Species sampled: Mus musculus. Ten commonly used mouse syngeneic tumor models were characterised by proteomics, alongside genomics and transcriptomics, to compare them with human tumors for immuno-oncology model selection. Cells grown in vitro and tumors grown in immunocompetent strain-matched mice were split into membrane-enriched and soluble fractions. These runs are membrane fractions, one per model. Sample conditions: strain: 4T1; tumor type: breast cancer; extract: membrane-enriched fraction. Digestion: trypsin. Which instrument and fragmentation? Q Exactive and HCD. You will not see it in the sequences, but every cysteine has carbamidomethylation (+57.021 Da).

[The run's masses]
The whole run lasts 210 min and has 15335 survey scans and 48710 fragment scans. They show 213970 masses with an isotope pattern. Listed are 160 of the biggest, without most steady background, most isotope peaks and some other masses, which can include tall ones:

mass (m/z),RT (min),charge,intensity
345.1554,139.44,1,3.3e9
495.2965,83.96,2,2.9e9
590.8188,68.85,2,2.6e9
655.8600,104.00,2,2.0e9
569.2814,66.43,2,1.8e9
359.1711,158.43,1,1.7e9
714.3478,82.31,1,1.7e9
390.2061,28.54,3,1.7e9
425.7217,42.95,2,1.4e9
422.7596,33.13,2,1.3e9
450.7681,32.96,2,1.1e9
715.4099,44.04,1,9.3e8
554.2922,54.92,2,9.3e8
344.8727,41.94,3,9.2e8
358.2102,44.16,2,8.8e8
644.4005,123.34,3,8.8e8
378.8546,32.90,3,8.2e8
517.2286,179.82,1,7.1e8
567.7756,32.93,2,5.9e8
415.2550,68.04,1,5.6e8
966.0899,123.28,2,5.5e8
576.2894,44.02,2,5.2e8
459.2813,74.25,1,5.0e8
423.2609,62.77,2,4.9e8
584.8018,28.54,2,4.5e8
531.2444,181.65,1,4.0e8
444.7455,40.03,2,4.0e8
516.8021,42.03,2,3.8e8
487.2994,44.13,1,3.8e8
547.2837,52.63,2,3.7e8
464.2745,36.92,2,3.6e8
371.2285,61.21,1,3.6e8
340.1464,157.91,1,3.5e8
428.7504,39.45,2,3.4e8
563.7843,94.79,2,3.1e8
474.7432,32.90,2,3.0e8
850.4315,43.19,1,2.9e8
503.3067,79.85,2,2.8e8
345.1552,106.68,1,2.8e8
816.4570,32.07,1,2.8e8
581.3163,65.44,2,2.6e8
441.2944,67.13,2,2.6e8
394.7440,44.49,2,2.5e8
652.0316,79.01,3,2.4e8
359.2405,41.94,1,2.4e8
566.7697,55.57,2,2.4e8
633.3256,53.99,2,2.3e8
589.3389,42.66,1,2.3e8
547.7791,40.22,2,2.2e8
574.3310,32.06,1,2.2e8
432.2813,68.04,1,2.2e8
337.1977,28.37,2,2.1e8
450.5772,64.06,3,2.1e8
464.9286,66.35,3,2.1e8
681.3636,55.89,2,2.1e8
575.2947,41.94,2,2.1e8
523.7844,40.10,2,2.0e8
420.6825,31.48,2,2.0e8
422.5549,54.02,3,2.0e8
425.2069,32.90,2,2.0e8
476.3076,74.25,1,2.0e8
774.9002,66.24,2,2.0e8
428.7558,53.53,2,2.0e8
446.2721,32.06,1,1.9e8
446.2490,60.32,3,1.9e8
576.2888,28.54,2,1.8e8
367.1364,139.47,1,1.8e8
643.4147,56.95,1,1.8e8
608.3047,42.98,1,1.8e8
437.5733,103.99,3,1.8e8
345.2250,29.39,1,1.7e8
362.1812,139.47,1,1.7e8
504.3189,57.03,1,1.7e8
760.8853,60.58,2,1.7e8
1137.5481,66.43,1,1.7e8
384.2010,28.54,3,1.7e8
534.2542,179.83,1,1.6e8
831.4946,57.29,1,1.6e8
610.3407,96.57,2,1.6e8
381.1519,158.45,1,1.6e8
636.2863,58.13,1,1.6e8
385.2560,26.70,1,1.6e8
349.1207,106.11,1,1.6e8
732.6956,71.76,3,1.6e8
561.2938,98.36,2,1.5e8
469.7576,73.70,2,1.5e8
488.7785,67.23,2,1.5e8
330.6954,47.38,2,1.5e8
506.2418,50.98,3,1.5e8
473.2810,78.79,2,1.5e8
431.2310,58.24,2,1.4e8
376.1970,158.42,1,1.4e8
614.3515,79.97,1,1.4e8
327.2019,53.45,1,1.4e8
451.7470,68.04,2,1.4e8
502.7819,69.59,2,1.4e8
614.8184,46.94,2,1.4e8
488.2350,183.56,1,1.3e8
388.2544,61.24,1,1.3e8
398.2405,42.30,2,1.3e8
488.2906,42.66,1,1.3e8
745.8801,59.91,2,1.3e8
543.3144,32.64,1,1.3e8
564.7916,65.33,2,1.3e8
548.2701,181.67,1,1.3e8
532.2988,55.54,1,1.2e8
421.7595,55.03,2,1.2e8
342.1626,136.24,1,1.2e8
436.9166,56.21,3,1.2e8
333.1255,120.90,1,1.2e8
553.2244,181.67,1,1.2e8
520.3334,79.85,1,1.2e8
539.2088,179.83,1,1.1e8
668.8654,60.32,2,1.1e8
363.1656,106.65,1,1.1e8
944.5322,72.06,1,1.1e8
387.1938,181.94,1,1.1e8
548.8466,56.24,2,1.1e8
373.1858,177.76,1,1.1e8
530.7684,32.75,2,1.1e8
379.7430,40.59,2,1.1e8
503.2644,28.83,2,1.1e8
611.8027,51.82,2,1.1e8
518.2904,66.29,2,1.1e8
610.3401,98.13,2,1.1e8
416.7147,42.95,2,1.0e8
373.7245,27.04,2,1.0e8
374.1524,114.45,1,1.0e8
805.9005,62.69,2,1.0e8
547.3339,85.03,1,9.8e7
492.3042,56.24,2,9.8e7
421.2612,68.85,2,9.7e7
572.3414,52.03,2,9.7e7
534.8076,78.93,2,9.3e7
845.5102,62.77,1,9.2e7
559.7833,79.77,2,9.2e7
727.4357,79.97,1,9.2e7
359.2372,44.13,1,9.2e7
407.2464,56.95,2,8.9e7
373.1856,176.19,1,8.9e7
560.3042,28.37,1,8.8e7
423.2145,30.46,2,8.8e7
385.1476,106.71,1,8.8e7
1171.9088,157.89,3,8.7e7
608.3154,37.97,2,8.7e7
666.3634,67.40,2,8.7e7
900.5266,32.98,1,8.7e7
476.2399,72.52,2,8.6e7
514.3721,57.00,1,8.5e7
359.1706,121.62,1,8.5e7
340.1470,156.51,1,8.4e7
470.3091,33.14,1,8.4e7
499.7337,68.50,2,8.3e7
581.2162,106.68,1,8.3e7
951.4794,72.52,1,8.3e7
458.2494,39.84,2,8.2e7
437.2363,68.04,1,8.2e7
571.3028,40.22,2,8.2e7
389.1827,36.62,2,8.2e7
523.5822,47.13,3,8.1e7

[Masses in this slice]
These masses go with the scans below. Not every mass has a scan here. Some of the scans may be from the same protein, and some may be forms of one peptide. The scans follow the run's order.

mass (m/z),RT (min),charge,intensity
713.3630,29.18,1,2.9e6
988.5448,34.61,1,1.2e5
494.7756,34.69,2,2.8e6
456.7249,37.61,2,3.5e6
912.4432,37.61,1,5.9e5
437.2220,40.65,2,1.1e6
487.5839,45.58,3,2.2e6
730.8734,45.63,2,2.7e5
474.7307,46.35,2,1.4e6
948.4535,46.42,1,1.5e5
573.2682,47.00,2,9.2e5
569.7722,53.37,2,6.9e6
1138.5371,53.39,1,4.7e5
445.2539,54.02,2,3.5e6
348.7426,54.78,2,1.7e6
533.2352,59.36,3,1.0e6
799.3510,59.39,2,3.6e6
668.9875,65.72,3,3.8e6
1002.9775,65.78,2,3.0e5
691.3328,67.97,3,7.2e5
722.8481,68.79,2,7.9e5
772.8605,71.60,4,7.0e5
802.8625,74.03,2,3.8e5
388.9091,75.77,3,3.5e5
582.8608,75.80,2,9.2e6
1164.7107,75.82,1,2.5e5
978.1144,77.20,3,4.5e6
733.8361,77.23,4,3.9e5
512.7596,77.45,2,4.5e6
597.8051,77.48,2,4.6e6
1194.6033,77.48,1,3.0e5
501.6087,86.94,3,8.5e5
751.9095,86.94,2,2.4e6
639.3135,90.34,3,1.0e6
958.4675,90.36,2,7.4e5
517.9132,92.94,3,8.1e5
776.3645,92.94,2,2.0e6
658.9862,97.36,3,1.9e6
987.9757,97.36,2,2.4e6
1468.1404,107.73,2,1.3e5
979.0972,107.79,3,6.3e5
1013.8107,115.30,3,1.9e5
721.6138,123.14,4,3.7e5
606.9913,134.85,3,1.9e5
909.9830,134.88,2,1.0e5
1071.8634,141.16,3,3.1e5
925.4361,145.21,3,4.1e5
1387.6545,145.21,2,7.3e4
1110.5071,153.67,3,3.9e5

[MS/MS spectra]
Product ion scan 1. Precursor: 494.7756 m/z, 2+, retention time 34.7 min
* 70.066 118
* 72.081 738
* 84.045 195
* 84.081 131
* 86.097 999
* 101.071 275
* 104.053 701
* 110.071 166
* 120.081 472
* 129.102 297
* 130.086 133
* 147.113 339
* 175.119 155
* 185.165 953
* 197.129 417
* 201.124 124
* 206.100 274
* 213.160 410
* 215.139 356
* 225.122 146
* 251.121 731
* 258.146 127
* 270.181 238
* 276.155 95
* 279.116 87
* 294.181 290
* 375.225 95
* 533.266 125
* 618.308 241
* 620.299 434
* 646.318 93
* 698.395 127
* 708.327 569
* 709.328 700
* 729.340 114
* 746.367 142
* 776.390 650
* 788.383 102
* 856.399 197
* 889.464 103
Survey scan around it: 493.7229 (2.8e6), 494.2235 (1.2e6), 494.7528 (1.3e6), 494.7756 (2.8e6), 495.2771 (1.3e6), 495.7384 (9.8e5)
Candidate sequences: {"VLGVSGSQNK": 0.99}
Marked peaks: 86.10 -> imm. L/I | 185.17 -> a2 | 72.08 -> imm. V | 776.39 -> y8 | 620.30 -> y6 | 213.16 -> b2 | 147.11 -> y1 | 129.10 -> y1-H2O | 101.07 -> imm. Q | 270.18 -> b3 | 84.05 -> imm. Q-NH3 | 130.09 -> y1-NH3 | 84.08 -> imm. K-NH3 | 533.27 -> y5

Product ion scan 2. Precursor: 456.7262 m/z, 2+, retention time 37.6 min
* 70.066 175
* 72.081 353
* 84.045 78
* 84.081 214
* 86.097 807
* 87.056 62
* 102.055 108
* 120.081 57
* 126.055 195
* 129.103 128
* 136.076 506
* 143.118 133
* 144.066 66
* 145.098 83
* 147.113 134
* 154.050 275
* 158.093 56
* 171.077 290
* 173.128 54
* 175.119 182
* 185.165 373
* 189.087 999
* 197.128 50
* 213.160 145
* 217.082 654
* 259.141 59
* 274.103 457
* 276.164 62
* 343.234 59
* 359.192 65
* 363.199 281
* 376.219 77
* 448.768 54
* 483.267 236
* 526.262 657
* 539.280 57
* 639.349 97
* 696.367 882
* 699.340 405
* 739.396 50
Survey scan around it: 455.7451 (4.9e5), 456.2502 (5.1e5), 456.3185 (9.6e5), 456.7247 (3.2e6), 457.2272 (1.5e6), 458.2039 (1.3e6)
Candidate sequences: {"SEGLYSTR": 0.99}
Marked peaks: 189.09 -> a2 | 696.37 -> y6 | 86.10 -> imm. L/I | 526.26 -> y4 | 217.08 -> b2 | 136.08 -> imm. Y | 274.10 -> b3 | 363.20 -> y3 | 175.12 -> y1 | 102.06 -> imm. E | 639.35 -> y5 | 84.05 -> imm. E-H2O | 276.16 -> y2 | 259.14 -> y2-NH3 | 158.09 -> y1-NH3

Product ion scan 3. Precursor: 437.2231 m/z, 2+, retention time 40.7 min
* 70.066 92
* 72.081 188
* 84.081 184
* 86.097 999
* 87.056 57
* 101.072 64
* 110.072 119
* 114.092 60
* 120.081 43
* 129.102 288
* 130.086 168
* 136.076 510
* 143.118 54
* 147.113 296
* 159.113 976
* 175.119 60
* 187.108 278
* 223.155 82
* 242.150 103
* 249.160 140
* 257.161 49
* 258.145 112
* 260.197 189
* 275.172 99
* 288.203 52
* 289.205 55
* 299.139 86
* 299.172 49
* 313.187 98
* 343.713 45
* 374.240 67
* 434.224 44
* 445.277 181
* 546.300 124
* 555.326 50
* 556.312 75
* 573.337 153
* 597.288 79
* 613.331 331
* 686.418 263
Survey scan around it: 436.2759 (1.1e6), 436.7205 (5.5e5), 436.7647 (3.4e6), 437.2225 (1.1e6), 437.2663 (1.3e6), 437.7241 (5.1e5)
Candidate sequences: {"LYYTDAK": 0.95}
Marked peaks: 86.10 -> imm. L/I | 136.08 -> imm. Y | 147.11 -> y1 | 129.10 -> y1-H2O | 84.08 -> imm. K-NH3 | 130.09 -> y1-NH3 | 249.16 -> a2 | 597.29 -> y5 | 434.22 -> y4
Likely also present: SVLQAVQK [z=2] - 187.11 -> b2 | 275.17 -> y2 | 374.24 -> y3 | 445.28 -> y4 | 573.34 -> y5 | 686.42 -> y6

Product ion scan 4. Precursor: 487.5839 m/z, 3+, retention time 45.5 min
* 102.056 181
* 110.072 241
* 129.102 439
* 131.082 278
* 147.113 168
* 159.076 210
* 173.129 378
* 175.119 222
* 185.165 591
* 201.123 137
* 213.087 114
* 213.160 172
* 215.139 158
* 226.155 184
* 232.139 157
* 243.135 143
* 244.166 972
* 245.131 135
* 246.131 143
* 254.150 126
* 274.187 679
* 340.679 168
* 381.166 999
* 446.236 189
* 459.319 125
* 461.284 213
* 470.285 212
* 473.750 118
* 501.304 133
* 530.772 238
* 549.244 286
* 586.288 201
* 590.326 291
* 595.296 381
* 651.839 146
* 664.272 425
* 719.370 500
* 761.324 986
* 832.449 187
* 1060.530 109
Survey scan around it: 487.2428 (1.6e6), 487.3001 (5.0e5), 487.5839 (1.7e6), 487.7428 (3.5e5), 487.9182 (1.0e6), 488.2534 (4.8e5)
Candidate sequences: {"ASLENNLEETKGR": 0.99}
Marked peaks: 244.17 -> a3 | 719.37 -> y6 | 595.30 -> y10++ | 590.33 -> y5 | 131.08 -> a2 | 530.77 -> y9++ | 175.12 -> y1 | 461.28 -> y4 | 159.08 -> b2 | 586.29 -> y10-H2O++ | 832.45 -> y7 | 102.06 -> imm. E | 232.14 -> y2 | 651.84 -> y11++ | 254.15 -> b3-H2O | 473.75 -> y8++ | 1060.53 -> y9

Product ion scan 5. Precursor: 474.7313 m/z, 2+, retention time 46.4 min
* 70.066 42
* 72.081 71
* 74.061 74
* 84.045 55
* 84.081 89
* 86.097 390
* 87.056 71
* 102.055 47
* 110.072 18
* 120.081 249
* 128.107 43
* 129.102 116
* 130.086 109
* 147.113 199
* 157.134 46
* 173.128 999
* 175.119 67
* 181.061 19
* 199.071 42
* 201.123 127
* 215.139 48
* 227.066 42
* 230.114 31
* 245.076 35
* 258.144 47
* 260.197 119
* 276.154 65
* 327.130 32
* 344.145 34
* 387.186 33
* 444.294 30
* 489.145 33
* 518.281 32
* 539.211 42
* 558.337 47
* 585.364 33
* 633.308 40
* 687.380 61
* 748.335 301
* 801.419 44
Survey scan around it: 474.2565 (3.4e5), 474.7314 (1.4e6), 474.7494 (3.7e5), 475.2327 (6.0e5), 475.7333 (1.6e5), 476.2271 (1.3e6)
Candidate sequences: {"SIDDLEEK": 0.90}
Marked peaks: 173.13 -> a2 | 86.10 -> imm. L/I | 748.34 -> y6 | 147.11 -> y1 | 201.12 -> b2 | 129.10 -> y1-H2O | 130.09 -> y1-NH3 | 84.08 -> imm. K-NH3 | 276.15 -> y2 | 84.05 -> imm. E-H2O | 102.06 -> imm. E | 258.14 -> y2-H2O | 633.31 -> y5 | 344.15 -> internal-IDD | 387.19 -> y3-H2O | 518.28 -> y4

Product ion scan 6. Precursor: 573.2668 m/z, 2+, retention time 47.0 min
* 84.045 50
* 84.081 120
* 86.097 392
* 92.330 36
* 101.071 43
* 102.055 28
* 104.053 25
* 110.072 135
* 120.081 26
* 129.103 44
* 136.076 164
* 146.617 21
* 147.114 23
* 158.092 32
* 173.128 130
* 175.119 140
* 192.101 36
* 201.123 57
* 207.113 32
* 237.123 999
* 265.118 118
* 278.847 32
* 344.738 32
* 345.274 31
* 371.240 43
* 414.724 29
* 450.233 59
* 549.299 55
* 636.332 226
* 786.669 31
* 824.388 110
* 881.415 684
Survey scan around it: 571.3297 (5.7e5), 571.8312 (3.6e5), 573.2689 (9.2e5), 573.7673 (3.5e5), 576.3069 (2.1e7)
Candidate sequences: {"TYGGMSVTSSR": 0.99}
Marked peaks: 237.12 -> a2 | 881.42 -> y9 | 636.33 -> y6 | 136.08 -> imm. Y | 175.12 -> y1 | 173.13 -> internal-VT-CO | 265.12 -> b2 | 824.39 -> y8 | 450.23 -> y4 | 201.12 -> internal-VT | 549.30 -> y5 | 158.09 -> y1-NH3 | 104.05 -> imm. M

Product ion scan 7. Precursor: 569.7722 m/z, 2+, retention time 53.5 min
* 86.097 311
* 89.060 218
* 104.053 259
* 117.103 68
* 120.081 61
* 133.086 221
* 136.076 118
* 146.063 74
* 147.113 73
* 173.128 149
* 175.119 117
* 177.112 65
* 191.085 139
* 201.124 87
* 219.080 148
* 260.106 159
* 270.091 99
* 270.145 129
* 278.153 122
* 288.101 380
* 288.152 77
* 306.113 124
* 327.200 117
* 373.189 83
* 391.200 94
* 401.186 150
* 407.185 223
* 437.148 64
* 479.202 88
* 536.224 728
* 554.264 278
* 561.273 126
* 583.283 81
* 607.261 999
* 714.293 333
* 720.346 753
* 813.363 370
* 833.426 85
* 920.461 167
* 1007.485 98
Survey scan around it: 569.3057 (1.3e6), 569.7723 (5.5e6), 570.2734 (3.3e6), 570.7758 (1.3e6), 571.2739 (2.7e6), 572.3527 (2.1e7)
Candidate sequences: {"MSSILAGGSCR": 0.99}
Marked peaks: 607.26 -> y6 | 720.35 -> y7 | 536.22 -> y5 | 288.10 -> b3-H2O | 86.10 -> imm. L/I | 104.05 -> imm. M | 920.46 -> y9 | 260.11 -> y5-NH3++ | 401.19 -> b4-H2O | 173.13 -> internal-SI-CO | 219.08 -> b2 | 191.09 -> a2 | 306.11 -> b3 | 175.12 -> y1 | 1007.49 -> y10 | 479.20 -> y4 | 201.12 -> internal-SI | 833.43 -> y8

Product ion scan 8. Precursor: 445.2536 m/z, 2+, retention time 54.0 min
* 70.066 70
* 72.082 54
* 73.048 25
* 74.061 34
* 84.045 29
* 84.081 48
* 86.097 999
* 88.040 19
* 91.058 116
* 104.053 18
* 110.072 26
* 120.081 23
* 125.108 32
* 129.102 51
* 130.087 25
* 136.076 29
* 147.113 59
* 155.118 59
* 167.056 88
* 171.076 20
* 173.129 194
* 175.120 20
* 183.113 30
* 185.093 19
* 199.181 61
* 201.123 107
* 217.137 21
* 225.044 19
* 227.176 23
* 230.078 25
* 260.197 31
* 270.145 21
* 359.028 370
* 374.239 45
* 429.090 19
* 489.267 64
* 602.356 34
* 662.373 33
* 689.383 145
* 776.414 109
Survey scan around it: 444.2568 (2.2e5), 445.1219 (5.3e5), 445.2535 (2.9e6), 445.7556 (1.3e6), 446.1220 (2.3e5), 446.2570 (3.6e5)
Candidate sequences: {"LSSLDNLK": 0.99}
Marked peaks: 86.10 -> imm. L/I | 173.13 -> a2 | 689.38 -> y6 | 776.41 -> y7 | 201.12 -> b2 | 489.27 -> y4 | 147.11 -> y1 | 129.10 -> y1-H2O | 84.08 -> imm. K-NH3 | 374.24 -> y3 | 602.36 -> y5 | 260.20 -> y2 | 183.11 -> b2-H2O | 230.08 -> internal-DN | 130.09 -> y1-NH3 | 270.15 -> b3-H2O | 88.04 -> imm. D

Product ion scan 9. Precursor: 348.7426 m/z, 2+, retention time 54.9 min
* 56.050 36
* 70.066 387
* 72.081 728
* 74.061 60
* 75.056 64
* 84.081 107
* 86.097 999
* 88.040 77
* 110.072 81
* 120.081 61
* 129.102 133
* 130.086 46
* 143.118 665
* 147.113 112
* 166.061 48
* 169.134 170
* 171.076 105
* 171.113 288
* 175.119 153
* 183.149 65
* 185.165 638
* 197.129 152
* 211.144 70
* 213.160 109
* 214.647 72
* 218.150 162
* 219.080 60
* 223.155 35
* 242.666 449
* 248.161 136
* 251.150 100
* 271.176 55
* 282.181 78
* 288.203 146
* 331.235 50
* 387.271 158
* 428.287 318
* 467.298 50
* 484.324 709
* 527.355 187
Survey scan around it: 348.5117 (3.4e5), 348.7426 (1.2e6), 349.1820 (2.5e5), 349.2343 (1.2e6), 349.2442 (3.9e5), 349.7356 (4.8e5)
Candidate sequences: none found

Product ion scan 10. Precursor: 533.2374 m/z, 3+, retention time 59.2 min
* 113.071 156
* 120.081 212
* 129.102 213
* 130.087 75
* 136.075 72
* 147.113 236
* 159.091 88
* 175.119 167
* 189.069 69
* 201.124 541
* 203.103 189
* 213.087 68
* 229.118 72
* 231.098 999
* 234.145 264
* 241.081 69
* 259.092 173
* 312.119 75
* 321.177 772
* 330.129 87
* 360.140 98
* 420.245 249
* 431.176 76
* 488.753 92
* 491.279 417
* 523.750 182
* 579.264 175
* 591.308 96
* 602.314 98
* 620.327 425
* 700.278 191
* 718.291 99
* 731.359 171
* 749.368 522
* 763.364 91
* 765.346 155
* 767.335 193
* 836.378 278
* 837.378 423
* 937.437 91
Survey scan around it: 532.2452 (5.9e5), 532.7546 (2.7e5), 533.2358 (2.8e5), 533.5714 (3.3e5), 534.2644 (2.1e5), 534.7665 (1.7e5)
Candidate sequences: {"TEEATEGMEEAVSSK": 0.99}
Marked peaks: 231.10 -> b2 | 321.18 -> y3 | 749.37 -> y7 | 620.33 -> y6 | 491.28 -> y5 | 234.15 -> y2 | 420.25 -> y4 | 147.11 -> y1 | 129.10 -> y1-H2O | 700.28 -> b7-H2O | 203.10 -> a2 | 259.09 -> internal-EE | 731.36 -> y7-H2O | 718.29 -> b7 | 360.14 -> b3 | 602.31 -> y6-H2O | 937.44 -> y9 | 330.13 -> internal-EEA | 431.18 -> b4 | 312.12 -> internal-EEA-H2O | 130.09 -> y1-NH3 | 189.07 -> internal-GM | 241.08 -> internal-EE-H2O | 213.09 -> b2-H2O

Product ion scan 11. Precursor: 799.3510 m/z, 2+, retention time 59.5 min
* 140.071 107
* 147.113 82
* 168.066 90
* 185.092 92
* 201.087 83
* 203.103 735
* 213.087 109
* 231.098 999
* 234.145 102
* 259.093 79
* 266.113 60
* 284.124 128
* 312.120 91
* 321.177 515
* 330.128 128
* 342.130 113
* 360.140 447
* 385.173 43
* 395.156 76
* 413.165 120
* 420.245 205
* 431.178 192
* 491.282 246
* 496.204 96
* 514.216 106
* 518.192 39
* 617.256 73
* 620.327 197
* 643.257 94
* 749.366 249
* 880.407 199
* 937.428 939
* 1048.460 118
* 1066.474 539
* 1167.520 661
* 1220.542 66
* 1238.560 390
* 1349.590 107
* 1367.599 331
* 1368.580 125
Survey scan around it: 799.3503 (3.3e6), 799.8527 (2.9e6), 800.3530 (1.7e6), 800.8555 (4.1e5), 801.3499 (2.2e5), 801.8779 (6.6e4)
The same neutral mass as scan 10, at another charge and at about the same time. The peaks in common include scan 10's y1, y2, y3, y4, y5, y6, y7 and y9.
Candidate sequences: {"TEEATEGMEEAVSSK": 0.99}
Marked peaks: 231.10 -> b2 | 937.43 -> y9 | 203.10 -> a2 | 1167.52 -> y11 | 1066.47 -> y10 | 321.18 -> y3 | 360.14 -> b3 | 1238.56 -> y12 | 1367.60 -> y13 | 749.37 -> y7 | 491.28 -> y5 | 420.25 -> y4 | 880.41 -> y8 | 620.33 -> y6 | 431.18 -> b4 | 330.13 -> internal-EEA | 413.17 -> b4-H2O | 1048.46 -> y10-H2O | 342.13 -> b3-H2O | 213.09 -> b2-H2O | 1349.59 -> y13-H2O | 514.22 -> b5-H2O | 234.15 -> y2 | 643.26 -> b6-H2O | 312.12 -> internal-EEA-H2O | 201.09 -> internal-EA | 147.11 -> y1 | 259.09 -> internal-EE | 1220.54 -> y12-H2O

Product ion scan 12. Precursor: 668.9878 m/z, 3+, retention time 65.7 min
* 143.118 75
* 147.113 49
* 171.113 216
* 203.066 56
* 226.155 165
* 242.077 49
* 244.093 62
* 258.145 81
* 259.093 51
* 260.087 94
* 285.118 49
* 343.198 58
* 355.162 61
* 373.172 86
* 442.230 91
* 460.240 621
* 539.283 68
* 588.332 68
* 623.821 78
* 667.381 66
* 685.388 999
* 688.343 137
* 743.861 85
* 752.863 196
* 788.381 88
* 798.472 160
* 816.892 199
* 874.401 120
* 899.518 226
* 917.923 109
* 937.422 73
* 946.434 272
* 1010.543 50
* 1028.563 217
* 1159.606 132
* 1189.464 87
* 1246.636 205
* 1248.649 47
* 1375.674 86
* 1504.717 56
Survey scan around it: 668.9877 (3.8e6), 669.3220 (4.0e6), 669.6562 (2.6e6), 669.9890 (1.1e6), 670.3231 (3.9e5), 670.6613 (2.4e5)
Candidate sequences: {"LGSDGAEESMETLPKPSEK": 0.99}
Marked peaks: 685.39 -> y6 | 460.24 -> y4 | 946.43 -> y18++ | 899.52 -> y8 | 1028.56 -> y9 | 171.11 -> b2 | 1246.64 -> y11 | 816.89 -> y15++ | 752.86 -> y13++ | 226.16 -> internal-PK | 798.47 -> y7 | 688.34 -> y12++ | 1159.61 -> y10 | 874.40 -> y16++ | 917.92 -> y17++ | 260.09 -> internal-GSD | 442.23 -> y4-H2O | 788.38 -> y14++ | 1189.46 -> b12-H2O | 1375.67 -> y12 | 373.17 -> b4 | 743.86 -> y13-H2O++ | 258.15 -> b3 | 623.82 -> y11++ | 143.12 -> a2 | 937.42 -> y18-H2O++ | 539.28 -> internal-PKPSE | 588.33 -> y5 | 667.38 -> y6-H2O | 244.09 -> internal-DGA | 355.16 -> b4-H2O | 343.20 -> y6++ | 203.07 -> internal-SD | 1504.72 -> y13 | 259.09 -> internal-EE | 1010.54 -> y9-H2O | 147.11 -> y1 | 242.08 -> internal-GSD-H2O

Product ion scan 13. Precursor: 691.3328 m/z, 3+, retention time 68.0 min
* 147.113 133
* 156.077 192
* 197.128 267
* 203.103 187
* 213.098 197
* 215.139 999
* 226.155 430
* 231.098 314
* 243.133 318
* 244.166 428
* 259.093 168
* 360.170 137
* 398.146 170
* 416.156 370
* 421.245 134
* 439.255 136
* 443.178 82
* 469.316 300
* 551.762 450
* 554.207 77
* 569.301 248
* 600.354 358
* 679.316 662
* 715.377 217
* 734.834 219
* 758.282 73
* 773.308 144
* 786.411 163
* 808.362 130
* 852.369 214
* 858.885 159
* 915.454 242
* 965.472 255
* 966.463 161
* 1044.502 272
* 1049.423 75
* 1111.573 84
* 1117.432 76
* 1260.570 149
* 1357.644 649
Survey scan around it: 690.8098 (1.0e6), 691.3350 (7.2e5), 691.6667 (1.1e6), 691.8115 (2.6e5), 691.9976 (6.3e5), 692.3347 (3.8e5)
Candidate sequences: {"EIITEEPSEEEADMPKPK": 0.99}
Marked peaks: 215.14 -> a2 | 679.32 -> y12++ | 1357.64 -> y12 | 226.16 -> y2-H2O | 244.17 -> y2 | 600.35 -> y5 | 243.13 -> b2 | 231.10 -> internal-TE | 469.32 -> y4 | 1044.50 -> y9 | 915.45 -> y8 | 734.83 -> y13-H2O++ | 715.38 -> y6 | 203.10 -> internal-TE-CO | 259.09 -> internal-EE | 786.41 -> y7 | 858.89 -> y15++ | 1260.57 -> y11 | 439.26 -> b4-H2O | 147.11 -> y1 | 808.36 -> y14++ | 443.18 -> internal-EEPS
Likely also present: DYHLDEFEANK [z=2] - 416.16 -> b3 | 773.31 -> b6 | 852.37 -> y7 | 1049.42 -> b8

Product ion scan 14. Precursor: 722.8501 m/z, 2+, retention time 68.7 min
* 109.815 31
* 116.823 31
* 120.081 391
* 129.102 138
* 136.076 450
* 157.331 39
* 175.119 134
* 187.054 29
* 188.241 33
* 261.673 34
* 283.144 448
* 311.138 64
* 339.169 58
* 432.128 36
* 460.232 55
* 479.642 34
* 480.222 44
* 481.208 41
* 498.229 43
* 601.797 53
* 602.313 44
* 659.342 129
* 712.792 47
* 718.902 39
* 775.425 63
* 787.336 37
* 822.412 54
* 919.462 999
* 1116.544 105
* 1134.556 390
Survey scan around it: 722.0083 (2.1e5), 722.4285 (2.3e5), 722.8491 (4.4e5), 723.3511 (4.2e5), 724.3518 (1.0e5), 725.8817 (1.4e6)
Candidate sequences: {"FYGGTPYGGQIER": 0.85, "something unlisted": 0.15}
Marked peaks: 919.46 -> y8 | 136.08 -> imm. Y | 283.14 -> a2 | 120.08 -> imm. F | 1134.56 -> y11 | 175.12 -> y1 | 659.34 -> y6 | 1116.54 -> y11-H2O | 311.14 -> b2 | 460.23 -> y8++ | 822.41 -> y7

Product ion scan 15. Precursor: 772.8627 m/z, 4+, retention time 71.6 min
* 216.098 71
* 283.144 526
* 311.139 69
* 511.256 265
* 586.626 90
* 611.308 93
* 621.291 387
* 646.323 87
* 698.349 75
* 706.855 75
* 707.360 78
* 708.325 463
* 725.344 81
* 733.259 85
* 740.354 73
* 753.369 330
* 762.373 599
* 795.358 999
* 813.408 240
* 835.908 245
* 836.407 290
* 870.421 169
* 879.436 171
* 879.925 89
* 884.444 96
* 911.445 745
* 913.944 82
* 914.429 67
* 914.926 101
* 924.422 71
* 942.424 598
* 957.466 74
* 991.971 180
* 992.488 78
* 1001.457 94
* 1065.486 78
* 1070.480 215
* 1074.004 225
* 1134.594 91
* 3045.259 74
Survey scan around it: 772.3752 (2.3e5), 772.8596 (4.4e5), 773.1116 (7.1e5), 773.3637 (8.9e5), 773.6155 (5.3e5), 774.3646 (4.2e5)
Candidate sequences: {"RLLEGEDAHLSSSQFSSSSQFSSGSQSSR": 0.99}
Marked peaks: 795.36 -> y8 | 762.37 -> b14++ | 942.42 -> y9 | 708.33 -> y7 | 621.29 -> y6 | 753.37 -> b14-H2O++ | 836.41 -> b15++ M+1 | 511.26 -> b9++ | 835.91 -> b15++ | 813.41 -> b7 | 1074.00 -> b20++ | 1070.48 -> y10 | 879.44 -> b16++ | 870.42 -> b16-H2O++ | 914.93 -> b17-NH3++ M+1 | 884.44 -> b8 | 1001.46 -> b19-NH3++ | 611.31 -> b11++ | 1134.59 -> b10 | 586.63 -> b16+++ | 646.32 -> b12-NH3++ | 913.94 -> b17-H2O++ | 1065.49 -> b20-NH3++ | 698.35 -> b13++ | 216.10 -> internal-SQ | 924.42 -> y9-H2O | 914.43 -> b17-NH3++

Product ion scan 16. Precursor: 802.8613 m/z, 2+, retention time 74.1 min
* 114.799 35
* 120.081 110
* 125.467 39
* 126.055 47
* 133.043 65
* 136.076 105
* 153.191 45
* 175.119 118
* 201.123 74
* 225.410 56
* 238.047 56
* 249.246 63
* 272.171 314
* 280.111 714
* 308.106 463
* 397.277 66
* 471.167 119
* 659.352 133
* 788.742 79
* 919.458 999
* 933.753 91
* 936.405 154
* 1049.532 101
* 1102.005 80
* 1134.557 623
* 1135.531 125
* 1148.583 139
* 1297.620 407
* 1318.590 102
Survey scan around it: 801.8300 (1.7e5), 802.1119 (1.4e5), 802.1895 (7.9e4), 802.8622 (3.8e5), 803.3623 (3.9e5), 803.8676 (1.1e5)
Against scan 14, the neutral mass is about 160.02 Da heavier. Shared peaks include that scan's y1, y6, y8 and y11. Shifted by that mass: scan 14's b2 to 471.17 (b3 here).
Candidate sequences: {"CFYGGTPYGGQIER": 0.85, "something unlisted": 0.15}
Marked peaks: 919.46 -> y8 | 280.11 -> a2 | 1134.56 -> y11 | 308.11 -> b2 | 1297.62 -> y12 | 659.35 -> y6 | 471.17 -> b3 | 175.12 -> y1 | 120.08 -> imm. F | 136.08 -> imm. Y | 133.04 -> a1

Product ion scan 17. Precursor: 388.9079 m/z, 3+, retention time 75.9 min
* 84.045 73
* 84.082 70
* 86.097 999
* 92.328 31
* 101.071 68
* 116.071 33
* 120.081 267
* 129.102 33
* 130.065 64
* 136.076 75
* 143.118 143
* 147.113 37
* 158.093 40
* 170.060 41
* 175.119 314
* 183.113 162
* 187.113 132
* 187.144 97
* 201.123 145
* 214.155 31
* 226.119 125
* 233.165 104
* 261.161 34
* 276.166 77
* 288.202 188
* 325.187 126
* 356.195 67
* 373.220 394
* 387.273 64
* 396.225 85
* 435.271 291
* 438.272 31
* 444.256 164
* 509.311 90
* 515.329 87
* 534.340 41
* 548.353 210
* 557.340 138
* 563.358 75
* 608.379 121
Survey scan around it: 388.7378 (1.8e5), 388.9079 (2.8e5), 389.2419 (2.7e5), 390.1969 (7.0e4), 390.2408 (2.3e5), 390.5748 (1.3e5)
Candidate sequences: {"APQVLVLAPTR": 0.99}
Marked peaks: 86.10 -> imm. L/I | 373.22 -> y3 | 175.12 -> y1 | 444.26 -> y4 | 557.34 -> y5 | 187.11 -> y3++ | 325.19 -> internal-PQV | 226.12 -> internal-PQ | 608.38 -> b6 | 509.31 -> b5 | 396.23 -> b4 | 276.17 -> y2 | 84.05 -> imm. Q-NH3 | 101.07 -> imm. Q | 356.20 -> y3-NH3 | 158.09 -> y1-NH3 | 438.27 -> internal-PQVL

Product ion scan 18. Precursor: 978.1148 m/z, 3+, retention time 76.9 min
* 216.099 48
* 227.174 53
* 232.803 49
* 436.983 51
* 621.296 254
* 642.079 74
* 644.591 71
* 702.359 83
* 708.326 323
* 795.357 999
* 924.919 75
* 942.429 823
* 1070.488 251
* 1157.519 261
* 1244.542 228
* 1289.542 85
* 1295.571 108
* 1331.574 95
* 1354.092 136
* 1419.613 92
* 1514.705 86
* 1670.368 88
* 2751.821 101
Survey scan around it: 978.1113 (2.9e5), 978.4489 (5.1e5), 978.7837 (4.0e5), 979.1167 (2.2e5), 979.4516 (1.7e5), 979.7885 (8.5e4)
Against scan 15, the neutral mass is about 156.10 Da lighter. Shared peaks include scan 15's y6, y7, y8, y9 and y10.
Candidate sequences: {"LLEGEDAHLSSSQFSSSSQFSSGSQSSR": 0.90}
Marked peaks: 795.36 -> y8 | 942.43 -> y9 | 708.33 -> y7 | 1157.52 -> y11 | 621.30 -> y6 | 1070.49 -> y10 | 1244.54 -> y12 | 1331.57 -> y13 | 1514.71 -> b14 | 227.17 -> b2 | 216.10 -> internal-SQ

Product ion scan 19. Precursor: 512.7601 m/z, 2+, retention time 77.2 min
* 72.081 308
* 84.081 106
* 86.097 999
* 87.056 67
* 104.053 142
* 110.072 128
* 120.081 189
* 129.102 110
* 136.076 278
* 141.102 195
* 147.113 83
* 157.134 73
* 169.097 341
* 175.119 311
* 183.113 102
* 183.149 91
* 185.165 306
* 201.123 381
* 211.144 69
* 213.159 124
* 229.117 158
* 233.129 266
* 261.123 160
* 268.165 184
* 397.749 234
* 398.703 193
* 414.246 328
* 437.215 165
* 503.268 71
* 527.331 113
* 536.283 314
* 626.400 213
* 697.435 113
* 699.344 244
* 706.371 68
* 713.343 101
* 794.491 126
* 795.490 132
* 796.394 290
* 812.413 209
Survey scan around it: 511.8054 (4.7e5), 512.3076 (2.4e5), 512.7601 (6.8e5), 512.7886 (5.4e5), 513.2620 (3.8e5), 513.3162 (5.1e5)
Candidate sequences: {"IDPYVFDR": 0.99}
Marked peaks: 86.10 -> imm. L/I | 201.12 -> a2 | 536.28 -> y4 | 175.12 -> y1 | 72.08 -> imm. V | 796.39 -> y6 | 136.08 -> imm. Y | 233.13 -> internal-PY-CO | 699.34 -> y5 | 398.70 -> y6++ | 120.08 -> imm. F | 437.22 -> y3 | 261.12 -> internal-PY | 229.12 -> b2

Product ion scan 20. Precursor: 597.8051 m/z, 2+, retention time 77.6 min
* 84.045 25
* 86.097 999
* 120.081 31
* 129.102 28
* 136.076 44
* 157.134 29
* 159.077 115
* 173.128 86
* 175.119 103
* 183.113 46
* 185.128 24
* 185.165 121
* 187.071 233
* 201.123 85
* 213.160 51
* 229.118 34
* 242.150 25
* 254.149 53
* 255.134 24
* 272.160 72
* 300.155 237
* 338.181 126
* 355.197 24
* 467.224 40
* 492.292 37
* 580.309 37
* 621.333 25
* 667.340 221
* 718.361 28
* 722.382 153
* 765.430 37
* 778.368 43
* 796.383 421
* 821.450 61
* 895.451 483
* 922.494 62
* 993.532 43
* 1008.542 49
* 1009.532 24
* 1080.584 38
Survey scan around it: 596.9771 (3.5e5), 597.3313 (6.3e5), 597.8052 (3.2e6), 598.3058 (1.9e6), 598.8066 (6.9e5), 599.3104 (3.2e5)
Candidate sequences: {"DAIVESIEYR": 0.99}
Marked peaks: 86.10 -> imm. L/I | 895.45 -> y7 | 796.38 -> y6 | 300.16 -> b3 | 187.07 -> b2 | 667.34 -> y5 | 338.18 -> y2 | 185.17 -> internal-IV-CO | 159.08 -> a2 | 175.12 -> y1 | 272.16 -> a3 | 213.16 -> internal-IV | 1008.54 -> y8 | 136.08 -> imm. Y | 778.37 -> y6-H2O | 467.22 -> y3 | 580.31 -> y4 | 229.12 -> internal-VE | 157.13 -> internal-AI-CO | 84.05 -> imm. E-H2O | 185.13 -> internal-AI
Likely also present: LSATVTEAFVR [z=2] - 201.12 -> b2 | 492.29 -> y4 | 621.33 -> y5 | 722.38 -> y6 | 821.45 -> y7 | 922.49 -> y8 | 993.53 -> y9

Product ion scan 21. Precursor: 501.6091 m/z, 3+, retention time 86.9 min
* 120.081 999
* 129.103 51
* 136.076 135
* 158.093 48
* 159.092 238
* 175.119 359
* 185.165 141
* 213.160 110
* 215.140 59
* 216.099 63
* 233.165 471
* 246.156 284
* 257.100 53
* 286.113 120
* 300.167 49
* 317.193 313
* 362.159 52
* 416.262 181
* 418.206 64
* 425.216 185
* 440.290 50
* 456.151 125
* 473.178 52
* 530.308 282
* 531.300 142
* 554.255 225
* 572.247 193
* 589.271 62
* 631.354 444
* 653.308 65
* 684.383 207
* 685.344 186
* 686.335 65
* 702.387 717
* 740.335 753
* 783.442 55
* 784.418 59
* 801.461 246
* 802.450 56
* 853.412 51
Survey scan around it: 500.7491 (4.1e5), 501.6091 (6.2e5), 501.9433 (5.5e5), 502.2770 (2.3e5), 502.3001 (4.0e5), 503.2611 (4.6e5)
Candidate sequences: {"NGNFGVLVATNVAAR": 0.99}
Marked peaks: 120.08 -> imm. F | 702.39 -> y7 | 631.35 -> y6 | 175.12 -> y1 | 317.19 -> y3 | 246.16 -> y2 | 530.31 -> y5 | 801.46 -> y8 | 684.38 -> y7-H2O | 572.25 -> b6-NH3 | 416.26 -> y4 | 185.17 -> internal-VL-CO | 286.11 -> b3 | 213.16 -> internal-VL | 418.21 -> internal-NFGV | 216.10 -> internal-TN | 589.27 -> b6 | 783.44 -> y8-H2O | 473.18 -> b5-NH3 | 300.17 -> y3-NH3 | 158.09 -> y1-NH3

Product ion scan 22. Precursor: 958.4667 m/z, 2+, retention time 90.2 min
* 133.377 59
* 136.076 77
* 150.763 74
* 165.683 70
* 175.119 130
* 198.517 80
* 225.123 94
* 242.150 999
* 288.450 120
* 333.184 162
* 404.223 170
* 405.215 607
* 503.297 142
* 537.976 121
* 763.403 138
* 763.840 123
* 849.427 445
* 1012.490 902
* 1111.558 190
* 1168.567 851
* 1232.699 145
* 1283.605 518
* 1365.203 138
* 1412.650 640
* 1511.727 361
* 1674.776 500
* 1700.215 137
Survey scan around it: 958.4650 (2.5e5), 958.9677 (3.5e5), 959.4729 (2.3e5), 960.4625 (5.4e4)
Candidate sequences: {"LQYVEDGVYSMQVASAR": 0.99}
Marked peaks: 242.15 -> b2 | 1012.49 -> y9 | 1168.57 -> y11 | 1412.65 -> y13 | 405.22 -> b3 | 1283.61 -> y12 | 1674.78 -> y15 | 849.43 -> y8 | 1511.73 -> y14 | 1111.56 -> y10 | 404.22 -> y4 | 333.18 -> y3 | 503.30 -> y5 | 175.12 -> y1 | 225.12 -> b2-NH3 | 136.08 -> imm. Y

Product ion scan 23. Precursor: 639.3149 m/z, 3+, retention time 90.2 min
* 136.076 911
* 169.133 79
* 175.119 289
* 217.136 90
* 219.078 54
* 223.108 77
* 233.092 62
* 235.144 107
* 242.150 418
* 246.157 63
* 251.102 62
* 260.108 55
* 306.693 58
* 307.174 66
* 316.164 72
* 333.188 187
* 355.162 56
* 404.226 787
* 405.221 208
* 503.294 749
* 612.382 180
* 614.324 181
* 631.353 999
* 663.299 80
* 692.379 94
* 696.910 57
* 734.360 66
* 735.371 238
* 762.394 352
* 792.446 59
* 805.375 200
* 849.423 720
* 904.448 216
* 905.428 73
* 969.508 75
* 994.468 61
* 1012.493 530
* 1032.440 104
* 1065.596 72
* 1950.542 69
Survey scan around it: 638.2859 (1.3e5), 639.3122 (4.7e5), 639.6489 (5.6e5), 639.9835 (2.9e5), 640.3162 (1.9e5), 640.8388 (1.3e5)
The same neutral mass as scan 22, in a different charge state and at about the same time. Shared peaks include scan 22's b2, y1, y3, y4, y5, y8 and y9.
Candidate sequences: {"LQYVEDGVYSMQVASAR": 0.99}
Marked peaks: 631.35 -> y6 | 136.08 -> imm. Y | 404.23 -> y4 | 503.29 -> y5 | 849.42 -> y8 | 1012.49 -> y9 | 242.15 -> b2 | 762.39 -> y7 | 175.12 -> y1 | 904.45 -> b8 | 805.38 -> b7 | 333.19 -> y3 | 614.32 -> y6-NH3 | 223.11 -> internal-YS-CO | 316.16 -> y3-NH3 | 307.17 -> y6-H2O++ | 246.16 -> y2 | 233.09 -> internal-YS-H2O | 251.10 -> internal-YS | 260.11 -> internal-MQ | 219.08 -> internal-SM

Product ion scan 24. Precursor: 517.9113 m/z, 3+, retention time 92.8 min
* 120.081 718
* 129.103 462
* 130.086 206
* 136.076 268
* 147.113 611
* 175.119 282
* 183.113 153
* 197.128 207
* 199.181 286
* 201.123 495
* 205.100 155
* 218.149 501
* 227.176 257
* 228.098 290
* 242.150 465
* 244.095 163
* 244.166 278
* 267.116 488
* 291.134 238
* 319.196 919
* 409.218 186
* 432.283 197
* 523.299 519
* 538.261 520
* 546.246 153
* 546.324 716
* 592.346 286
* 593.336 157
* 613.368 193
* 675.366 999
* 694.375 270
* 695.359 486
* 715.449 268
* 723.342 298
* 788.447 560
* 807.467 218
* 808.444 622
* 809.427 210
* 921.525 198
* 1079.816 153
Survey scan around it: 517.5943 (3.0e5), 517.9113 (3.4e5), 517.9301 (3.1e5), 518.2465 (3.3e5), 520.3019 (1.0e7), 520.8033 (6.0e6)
Candidate sequences: {"GSTMEEELENITAK": 0.99}
Marked peaks: 675.37 -> y6 | 319.20 -> y3 | 546.32 -> y5 | 147.11 -> y1 | 788.45 -> y7 | 218.15 -> y2 | 201.12 -> y2-NH3 | 129.10 -> y1-H2O | 228.10 -> b3-H2O | 130.09 -> y1-NH3 | 432.28 -> y4

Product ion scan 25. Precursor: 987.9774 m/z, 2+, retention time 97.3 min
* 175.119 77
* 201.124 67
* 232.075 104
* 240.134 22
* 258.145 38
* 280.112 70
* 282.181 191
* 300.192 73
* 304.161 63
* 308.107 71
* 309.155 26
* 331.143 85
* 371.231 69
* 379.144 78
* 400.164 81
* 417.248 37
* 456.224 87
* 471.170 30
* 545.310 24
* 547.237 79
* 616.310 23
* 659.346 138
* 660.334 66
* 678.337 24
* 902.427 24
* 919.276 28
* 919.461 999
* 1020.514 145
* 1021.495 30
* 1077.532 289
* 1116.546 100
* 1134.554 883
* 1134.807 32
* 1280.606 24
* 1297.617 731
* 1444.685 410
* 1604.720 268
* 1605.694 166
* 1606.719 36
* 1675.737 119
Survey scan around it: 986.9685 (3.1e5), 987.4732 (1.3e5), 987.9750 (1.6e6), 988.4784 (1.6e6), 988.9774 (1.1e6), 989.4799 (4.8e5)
Compared with scan 16, the neutral mass is about 370.23 Da heavier. Recurring here: that scan's y1, y6, y8, y11 and y12.
Candidate sequences: {"LSVACFYGGTPYGGQIER": 0.99}
Marked peaks: 919.46 -> y8 | 1134.55 -> y11 | 1297.62 -> y12 | 1444.69 -> y13 | 1077.53 -> y10 | 1604.72 -> y14 | 282.18 -> b3-H2O | 1020.51 -> y9 | 659.35 -> y6 | 1675.74 -> y15 | 232.08 -> internal-AC | 1116.55 -> y11-H2O | 331.14 -> internal-VAC | 379.14 -> internal-ACF | 175.12 -> y1 | 300.19 -> b3 | 308.11 -> internal-CF | 280.11 -> internal-CF-CO | 371.23 -> b4 | 201.12 -> b2 | 304.16 -> y2 | 258.15 -> internal-SVA | 417.25 -> y3 | 471.17 -> internal-CFY | 902.43 -> y8-NH3 | 545.31 -> y4 | 616.31 -> internal-PYGGQI | 240.13 -> internal-SVA-H2O

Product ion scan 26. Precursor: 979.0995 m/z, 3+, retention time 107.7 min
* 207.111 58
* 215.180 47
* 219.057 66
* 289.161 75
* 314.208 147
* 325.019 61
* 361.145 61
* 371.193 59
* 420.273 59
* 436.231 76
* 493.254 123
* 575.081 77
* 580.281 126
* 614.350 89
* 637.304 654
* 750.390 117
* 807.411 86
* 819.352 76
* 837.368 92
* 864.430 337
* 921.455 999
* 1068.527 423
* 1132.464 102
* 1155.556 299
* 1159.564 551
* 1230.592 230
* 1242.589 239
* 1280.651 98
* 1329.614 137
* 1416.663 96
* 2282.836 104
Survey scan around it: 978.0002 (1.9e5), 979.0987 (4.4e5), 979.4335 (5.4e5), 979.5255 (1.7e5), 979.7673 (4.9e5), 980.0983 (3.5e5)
Candidate sequences: {"FSSGGACGIGGGYGGSFSSSSFGGGLGSGFGGR": 0.90}
Marked peaks: 921.46 -> y11 | 637.30 -> y7 | 1068.53 -> y12 | 864.43 -> y10 | 1155.56 -> y13 | 1242.59 -> y14 | 1329.61 -> y15 | 580.28 -> y6 | 493.25 -> y5 | 750.39 -> y8 | 1416.66 -> y16 | 837.37 -> b9 | 807.41 -> y9 | 819.35 -> b9-H2O | 436.23 -> y4 | 289.16 -> y3 | 361.15 -> b4-H2O | 207.11 -> a2

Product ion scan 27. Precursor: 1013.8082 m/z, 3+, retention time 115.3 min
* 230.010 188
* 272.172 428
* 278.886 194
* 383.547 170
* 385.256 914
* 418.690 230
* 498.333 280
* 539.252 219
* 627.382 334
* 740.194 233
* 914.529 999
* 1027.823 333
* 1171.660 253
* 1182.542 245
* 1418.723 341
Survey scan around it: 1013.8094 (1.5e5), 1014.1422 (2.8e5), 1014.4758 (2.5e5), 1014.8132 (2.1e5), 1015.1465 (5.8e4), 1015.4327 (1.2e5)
Candidate sequences: {"DSSQESQSGTVSDAELSCSGISSLEILPR": 0.90}
Marked peaks: 914.53 -> y8 | 385.26 -> y3 | 272.17 -> y2 | 1418.72 -> y13 | 627.38 -> y5 | 498.33 -> y4 | 1171.66 -> y11

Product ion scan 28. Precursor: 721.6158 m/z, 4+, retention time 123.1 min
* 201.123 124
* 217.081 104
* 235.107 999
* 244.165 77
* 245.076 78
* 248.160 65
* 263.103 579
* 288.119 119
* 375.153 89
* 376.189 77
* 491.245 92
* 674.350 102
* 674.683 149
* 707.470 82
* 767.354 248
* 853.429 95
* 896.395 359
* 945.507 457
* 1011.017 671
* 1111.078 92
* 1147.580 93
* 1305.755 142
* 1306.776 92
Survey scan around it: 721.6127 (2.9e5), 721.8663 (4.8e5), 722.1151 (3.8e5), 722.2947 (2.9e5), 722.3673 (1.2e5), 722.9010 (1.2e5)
Candidate sequences: {"DFLSEASIMGQFDHPNVIHLEGVVTK": 0.90}
Marked peaks: 235.11 -> a2 | 1011.02 -> y18++ | 263.10 -> b2 | 945.51 -> y17++ | 674.68 -> y18+++ M+1 | 1305.76 -> y12 | 201.12 -> internal-LS | 288.12 -> internal-SEA | 217.08 -> internal-SE | 674.35 -> y18+++ | 1111.08 -> y20++ | 375.15 -> internal-SEAS | 376.19 -> b3 | 248.16 -> y2

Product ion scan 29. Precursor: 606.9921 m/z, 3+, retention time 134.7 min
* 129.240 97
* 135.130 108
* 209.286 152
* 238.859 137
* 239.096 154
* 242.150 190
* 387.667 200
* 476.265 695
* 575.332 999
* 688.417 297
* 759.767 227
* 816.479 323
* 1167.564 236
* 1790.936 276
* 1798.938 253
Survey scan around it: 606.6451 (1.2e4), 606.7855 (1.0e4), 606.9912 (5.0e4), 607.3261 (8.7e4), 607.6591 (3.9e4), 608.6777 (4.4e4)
Candidate sequences: {"QNDGQFTVIQLVGMLR": 0.90}
Marked peaks: 575.33 -> y5 | 476.27 -> y4 | 816.48 -> y7 | 688.42 -> y6 | 242.15 -> internal-IQ

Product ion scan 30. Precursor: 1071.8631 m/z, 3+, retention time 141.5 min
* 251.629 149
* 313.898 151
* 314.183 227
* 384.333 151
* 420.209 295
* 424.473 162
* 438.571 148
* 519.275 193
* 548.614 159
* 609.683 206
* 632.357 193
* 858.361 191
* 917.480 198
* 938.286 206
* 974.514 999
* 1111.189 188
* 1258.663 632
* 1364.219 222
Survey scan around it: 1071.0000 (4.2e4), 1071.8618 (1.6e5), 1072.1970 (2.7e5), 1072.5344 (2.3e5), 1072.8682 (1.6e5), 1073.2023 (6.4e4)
Candidate sequences: {"FDGFGGGFGGGLGGGFGGGLGGGLGGGIGDGLLVGSEK": 0.60, "something unlisted": 0.40}
Marked peaks: 974.51 -> y10 | 1258.66 -> y14 | 420.21 -> y4 | 917.48 -> y9 | 632.36 -> y6 | 519.28 -> y5 | 251.63 -> y5-NH3++

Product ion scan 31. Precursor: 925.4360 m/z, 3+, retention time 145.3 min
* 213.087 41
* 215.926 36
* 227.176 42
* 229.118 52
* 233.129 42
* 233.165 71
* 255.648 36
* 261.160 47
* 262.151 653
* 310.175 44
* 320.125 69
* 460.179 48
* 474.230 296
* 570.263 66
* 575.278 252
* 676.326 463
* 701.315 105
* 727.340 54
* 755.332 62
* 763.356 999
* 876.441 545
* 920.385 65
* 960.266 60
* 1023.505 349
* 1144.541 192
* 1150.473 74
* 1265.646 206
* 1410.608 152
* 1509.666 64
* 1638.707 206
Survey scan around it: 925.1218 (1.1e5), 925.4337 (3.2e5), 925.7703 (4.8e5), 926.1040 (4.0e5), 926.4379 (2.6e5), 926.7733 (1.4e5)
Candidate sequences: {"GTFGDMLDTPDPYVELFISTTPDSR": 0.90}
Marked peaks: 763.36 -> y7 | 262.15 -> y2 | 876.44 -> y8 | 676.33 -> y6 | 1023.51 -> y9 | 474.23 -> y4 | 575.28 -> y5 | 1265.65 -> y11 | 1638.71 -> b15 | 701.32 -> internal-PDPYVE | 1150.47 -> b11 | 233.17 -> internal-LF-CO | 320.13 -> internal-FGD | 920.39 -> b9-H2O | 1509.67 -> b14 | 229.12 -> internal-LD | 460.18 -> b5-H2O | 261.16 -> internal-LF | 213.09 -> internal-PD

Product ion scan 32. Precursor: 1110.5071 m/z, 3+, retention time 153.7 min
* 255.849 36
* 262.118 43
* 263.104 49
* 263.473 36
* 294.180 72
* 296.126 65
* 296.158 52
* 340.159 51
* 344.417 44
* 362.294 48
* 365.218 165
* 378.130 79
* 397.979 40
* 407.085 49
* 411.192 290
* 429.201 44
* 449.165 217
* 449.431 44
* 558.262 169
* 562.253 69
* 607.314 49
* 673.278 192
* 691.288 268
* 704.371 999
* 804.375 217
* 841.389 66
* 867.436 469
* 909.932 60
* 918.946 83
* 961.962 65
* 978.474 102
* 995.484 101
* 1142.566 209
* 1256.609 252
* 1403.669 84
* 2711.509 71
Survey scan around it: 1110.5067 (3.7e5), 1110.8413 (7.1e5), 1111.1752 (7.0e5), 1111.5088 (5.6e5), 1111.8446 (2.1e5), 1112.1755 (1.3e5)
Candidate sequences: {"EIADFDIFDDPESPFSTFNFQYPNQAFK": 0.90}
Marked peaks: 704.37 -> y6 | 867.44 -> y7 | 411.19 -> b4-H2O | 691.29 -> b6 | 1256.61 -> y10 | 804.38 -> b7 | 449.17 -> internal-ADFD | 1142.57 -> y9 | 673.28 -> b6-H2O | 558.26 -> b5-H2O | 365.22 -> y3 | 978.47 -> y8-NH3 | 995.48 -> y8 | 1403.67 -> y11 | 378.13 -> internal-DFD | 294.18 -> y2 | 961.96 -> y16++ | 909.93 -> y15-NH3++ | 296.16 -> b3-H2O | 340.16 -> internal-PNQ | 263.10 -> internal-DF | 607.31 -> y5 | 429.20 -> b4 | 262.12 -> internal-FN

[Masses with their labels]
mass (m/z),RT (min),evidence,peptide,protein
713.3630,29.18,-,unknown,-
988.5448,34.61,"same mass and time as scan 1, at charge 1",VLGVSGSQNK,Pla2g4a
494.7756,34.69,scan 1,VLGVSGSQNK,Pla2g4a
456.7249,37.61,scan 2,SEGLYSTR,Pla2g4a
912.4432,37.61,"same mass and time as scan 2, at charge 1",SEGLYSTR,Pla2g4a
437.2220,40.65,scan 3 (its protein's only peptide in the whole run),LYYTDAK,Lipi (rests on one peptide)
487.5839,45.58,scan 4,ASLENNLEETKGR,"Krt14 (or a close relative), a contaminant"
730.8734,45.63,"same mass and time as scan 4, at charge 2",ASLENNLEETKGR,"Krt14 (or a close relative), a contaminant"
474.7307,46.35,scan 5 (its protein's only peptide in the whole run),SIDDLEEK,a variant or close relative of Tpm1 (rests on one peptide)
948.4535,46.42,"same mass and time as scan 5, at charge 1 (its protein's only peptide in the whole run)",SIDDLEEK,a variant or close relative of Tpm1 (rests on one peptide)
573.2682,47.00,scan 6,TYGGMSVTSSR,"Krt14 (or a close relative), a contaminant"
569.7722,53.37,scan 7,MSSILAGGSCR,"Krt14 (or a close relative), a contaminant"
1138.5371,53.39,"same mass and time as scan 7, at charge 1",MSSILAGGSCR,"Krt14 (or a close relative), a contaminant"
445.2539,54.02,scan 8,LSSLDNLK,Ckap4
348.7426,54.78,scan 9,unknown,-
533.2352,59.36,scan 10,TEEATEGMEEAVSSK,Ddx21
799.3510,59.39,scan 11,TEEATEGMEEAVSSK,Ddx21
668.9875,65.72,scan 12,LGSDGAEESMETLPKPSEK,Ddx21
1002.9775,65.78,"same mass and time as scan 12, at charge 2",LGSDGAEESMETLPKPSEK,Ddx21
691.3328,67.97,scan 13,EIITEEPSEEEADMPKPK,Ddx21
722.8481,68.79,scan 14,FYGGTPYGGQIER,Ddx21
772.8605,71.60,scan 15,RLLEGEDAHLSSSQFSSSSQFSSGSQSSR,"Krt14 (or a close relative), a contaminant"
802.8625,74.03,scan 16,CFYGGTPYGGQIER,Ddx21
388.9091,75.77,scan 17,APQVLVLAPTR,Ddx21
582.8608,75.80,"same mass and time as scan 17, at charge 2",APQVLVLAPTR,Ddx21
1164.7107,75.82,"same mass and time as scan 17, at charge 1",APQVLVLAPTR,Ddx21
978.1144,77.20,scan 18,LLEGEDAHLSSSQFSSSSQFSSGSQSSR,"Krt14 (or a close relative), a contaminant"
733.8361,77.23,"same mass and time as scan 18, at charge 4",LLEGEDAHLSSSQFSSSSQFSSGSQSSR,"Krt14 (or a close relative), a contaminant"
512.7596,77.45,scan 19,IDPYVFDR,Pla2g4a
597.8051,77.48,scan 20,DAIVESIEYR,Pla2g4a
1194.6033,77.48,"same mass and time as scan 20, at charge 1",DAIVESIEYR,Pla2g4a
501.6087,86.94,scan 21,NGNFGVLVATNVAAR,Ddx21
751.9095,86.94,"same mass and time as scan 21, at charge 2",NGNFGVLVATNVAAR,Ddx21
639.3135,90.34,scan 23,LQYVEDGVYSMQVASAR,Ckap4
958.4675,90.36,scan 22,LQYVEDGVYSMQVASAR,Ckap4
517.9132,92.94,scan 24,GSTMEEELENITAK,Pla2g4a
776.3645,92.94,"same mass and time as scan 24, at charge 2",GSTMEEELENITAK,Pla2g4a
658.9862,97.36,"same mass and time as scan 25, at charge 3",LSVACFYGGTPYGGQIER,Ddx21
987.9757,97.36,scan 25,LSVACFYGGTPYGGQIER,Ddx21
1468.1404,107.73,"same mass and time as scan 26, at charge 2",FSSGGACGIGGGYGGSFSSSSFGGGLGSGFGGR,"Krt14 (or a close relative), a contaminant"
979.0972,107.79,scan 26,FSSGGACGIGGGYGGSFSSSSFGGGLGSGFGGR,"Krt14 (or a close relative), a contaminant"
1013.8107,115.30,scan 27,DSSQESQSGTVSDAELSCSGISSLEILPR,Dnttip2
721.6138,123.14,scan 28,DFLSEASIMGQFDHPNVIHLEGVVTK,Ephb2
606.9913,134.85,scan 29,QNDGQFTVIQLVGMLR,Ephb2 (or a close relative)
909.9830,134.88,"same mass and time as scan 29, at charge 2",QNDGQFTVIQLVGMLR,Ephb2 (or a close relative)
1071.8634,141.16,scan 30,FDGFGGGFGGGLGGGFGGGLGGGLGGGIGDGLLVGSEK (uncertain),"Krt14 (or a close relative), a contaminant, if the peptide is right"
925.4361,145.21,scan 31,GTFGDMLDTPDPYVELFISTTPDSR,Pla2g4a
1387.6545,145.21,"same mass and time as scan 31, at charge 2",GTFGDMLDTPDPYVELFISTTPDSR,Pla2g4a
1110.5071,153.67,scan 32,EIADFDIFDDPESPFSTFNFQYPNQAFK,Pla2g4a

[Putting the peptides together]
- Scans 1, 2, 19, 20, 24, 31 and 32: 7 peptides of Cytosolic phospholipase A2 (Pla2g4a, P47713). These scans cover residues 33-57, 178-185, 404-427, 606-613, 663-690 and 709-718 of its 748 residues.
- Scans 4, 6, 7, 15, 18 and 26: 6 peptides of Keratin, type I cytoskeletal 14 (Krt14, Q61781), a common contaminant. These scans cover residues 27-37, 41-84, 359-371 and 423-451 of its 484 residues. 1 of the peptides could also come from a close relative. Scan 30 may belong here too.
- Scans 8, 22 and 23: 2 peptides of Cytoskeleton-associated protein 4 (Ckap4, Q8BMK4). These scans cover residues 393-409 and 506-513 of its 575 residues.
- Scans 10, 11, 12, 13, 14, 16, 17, 21 and 25: 8 peptides of Nucleolar RNA helicase 2 (Ddx21, Q9JIK5). These scans cover residues 11-29, 40-54, 111-128, 332-342, 359-376 and 557-571 of its 851 residues.
- Scans 28 and 29: 2 peptides of Ephrin type-B receptor 2 (Ephb2, P54763). These scans cover residues 666-691 and 713-728 of its 986 residues. 1 of the peptides could also come from a close relative.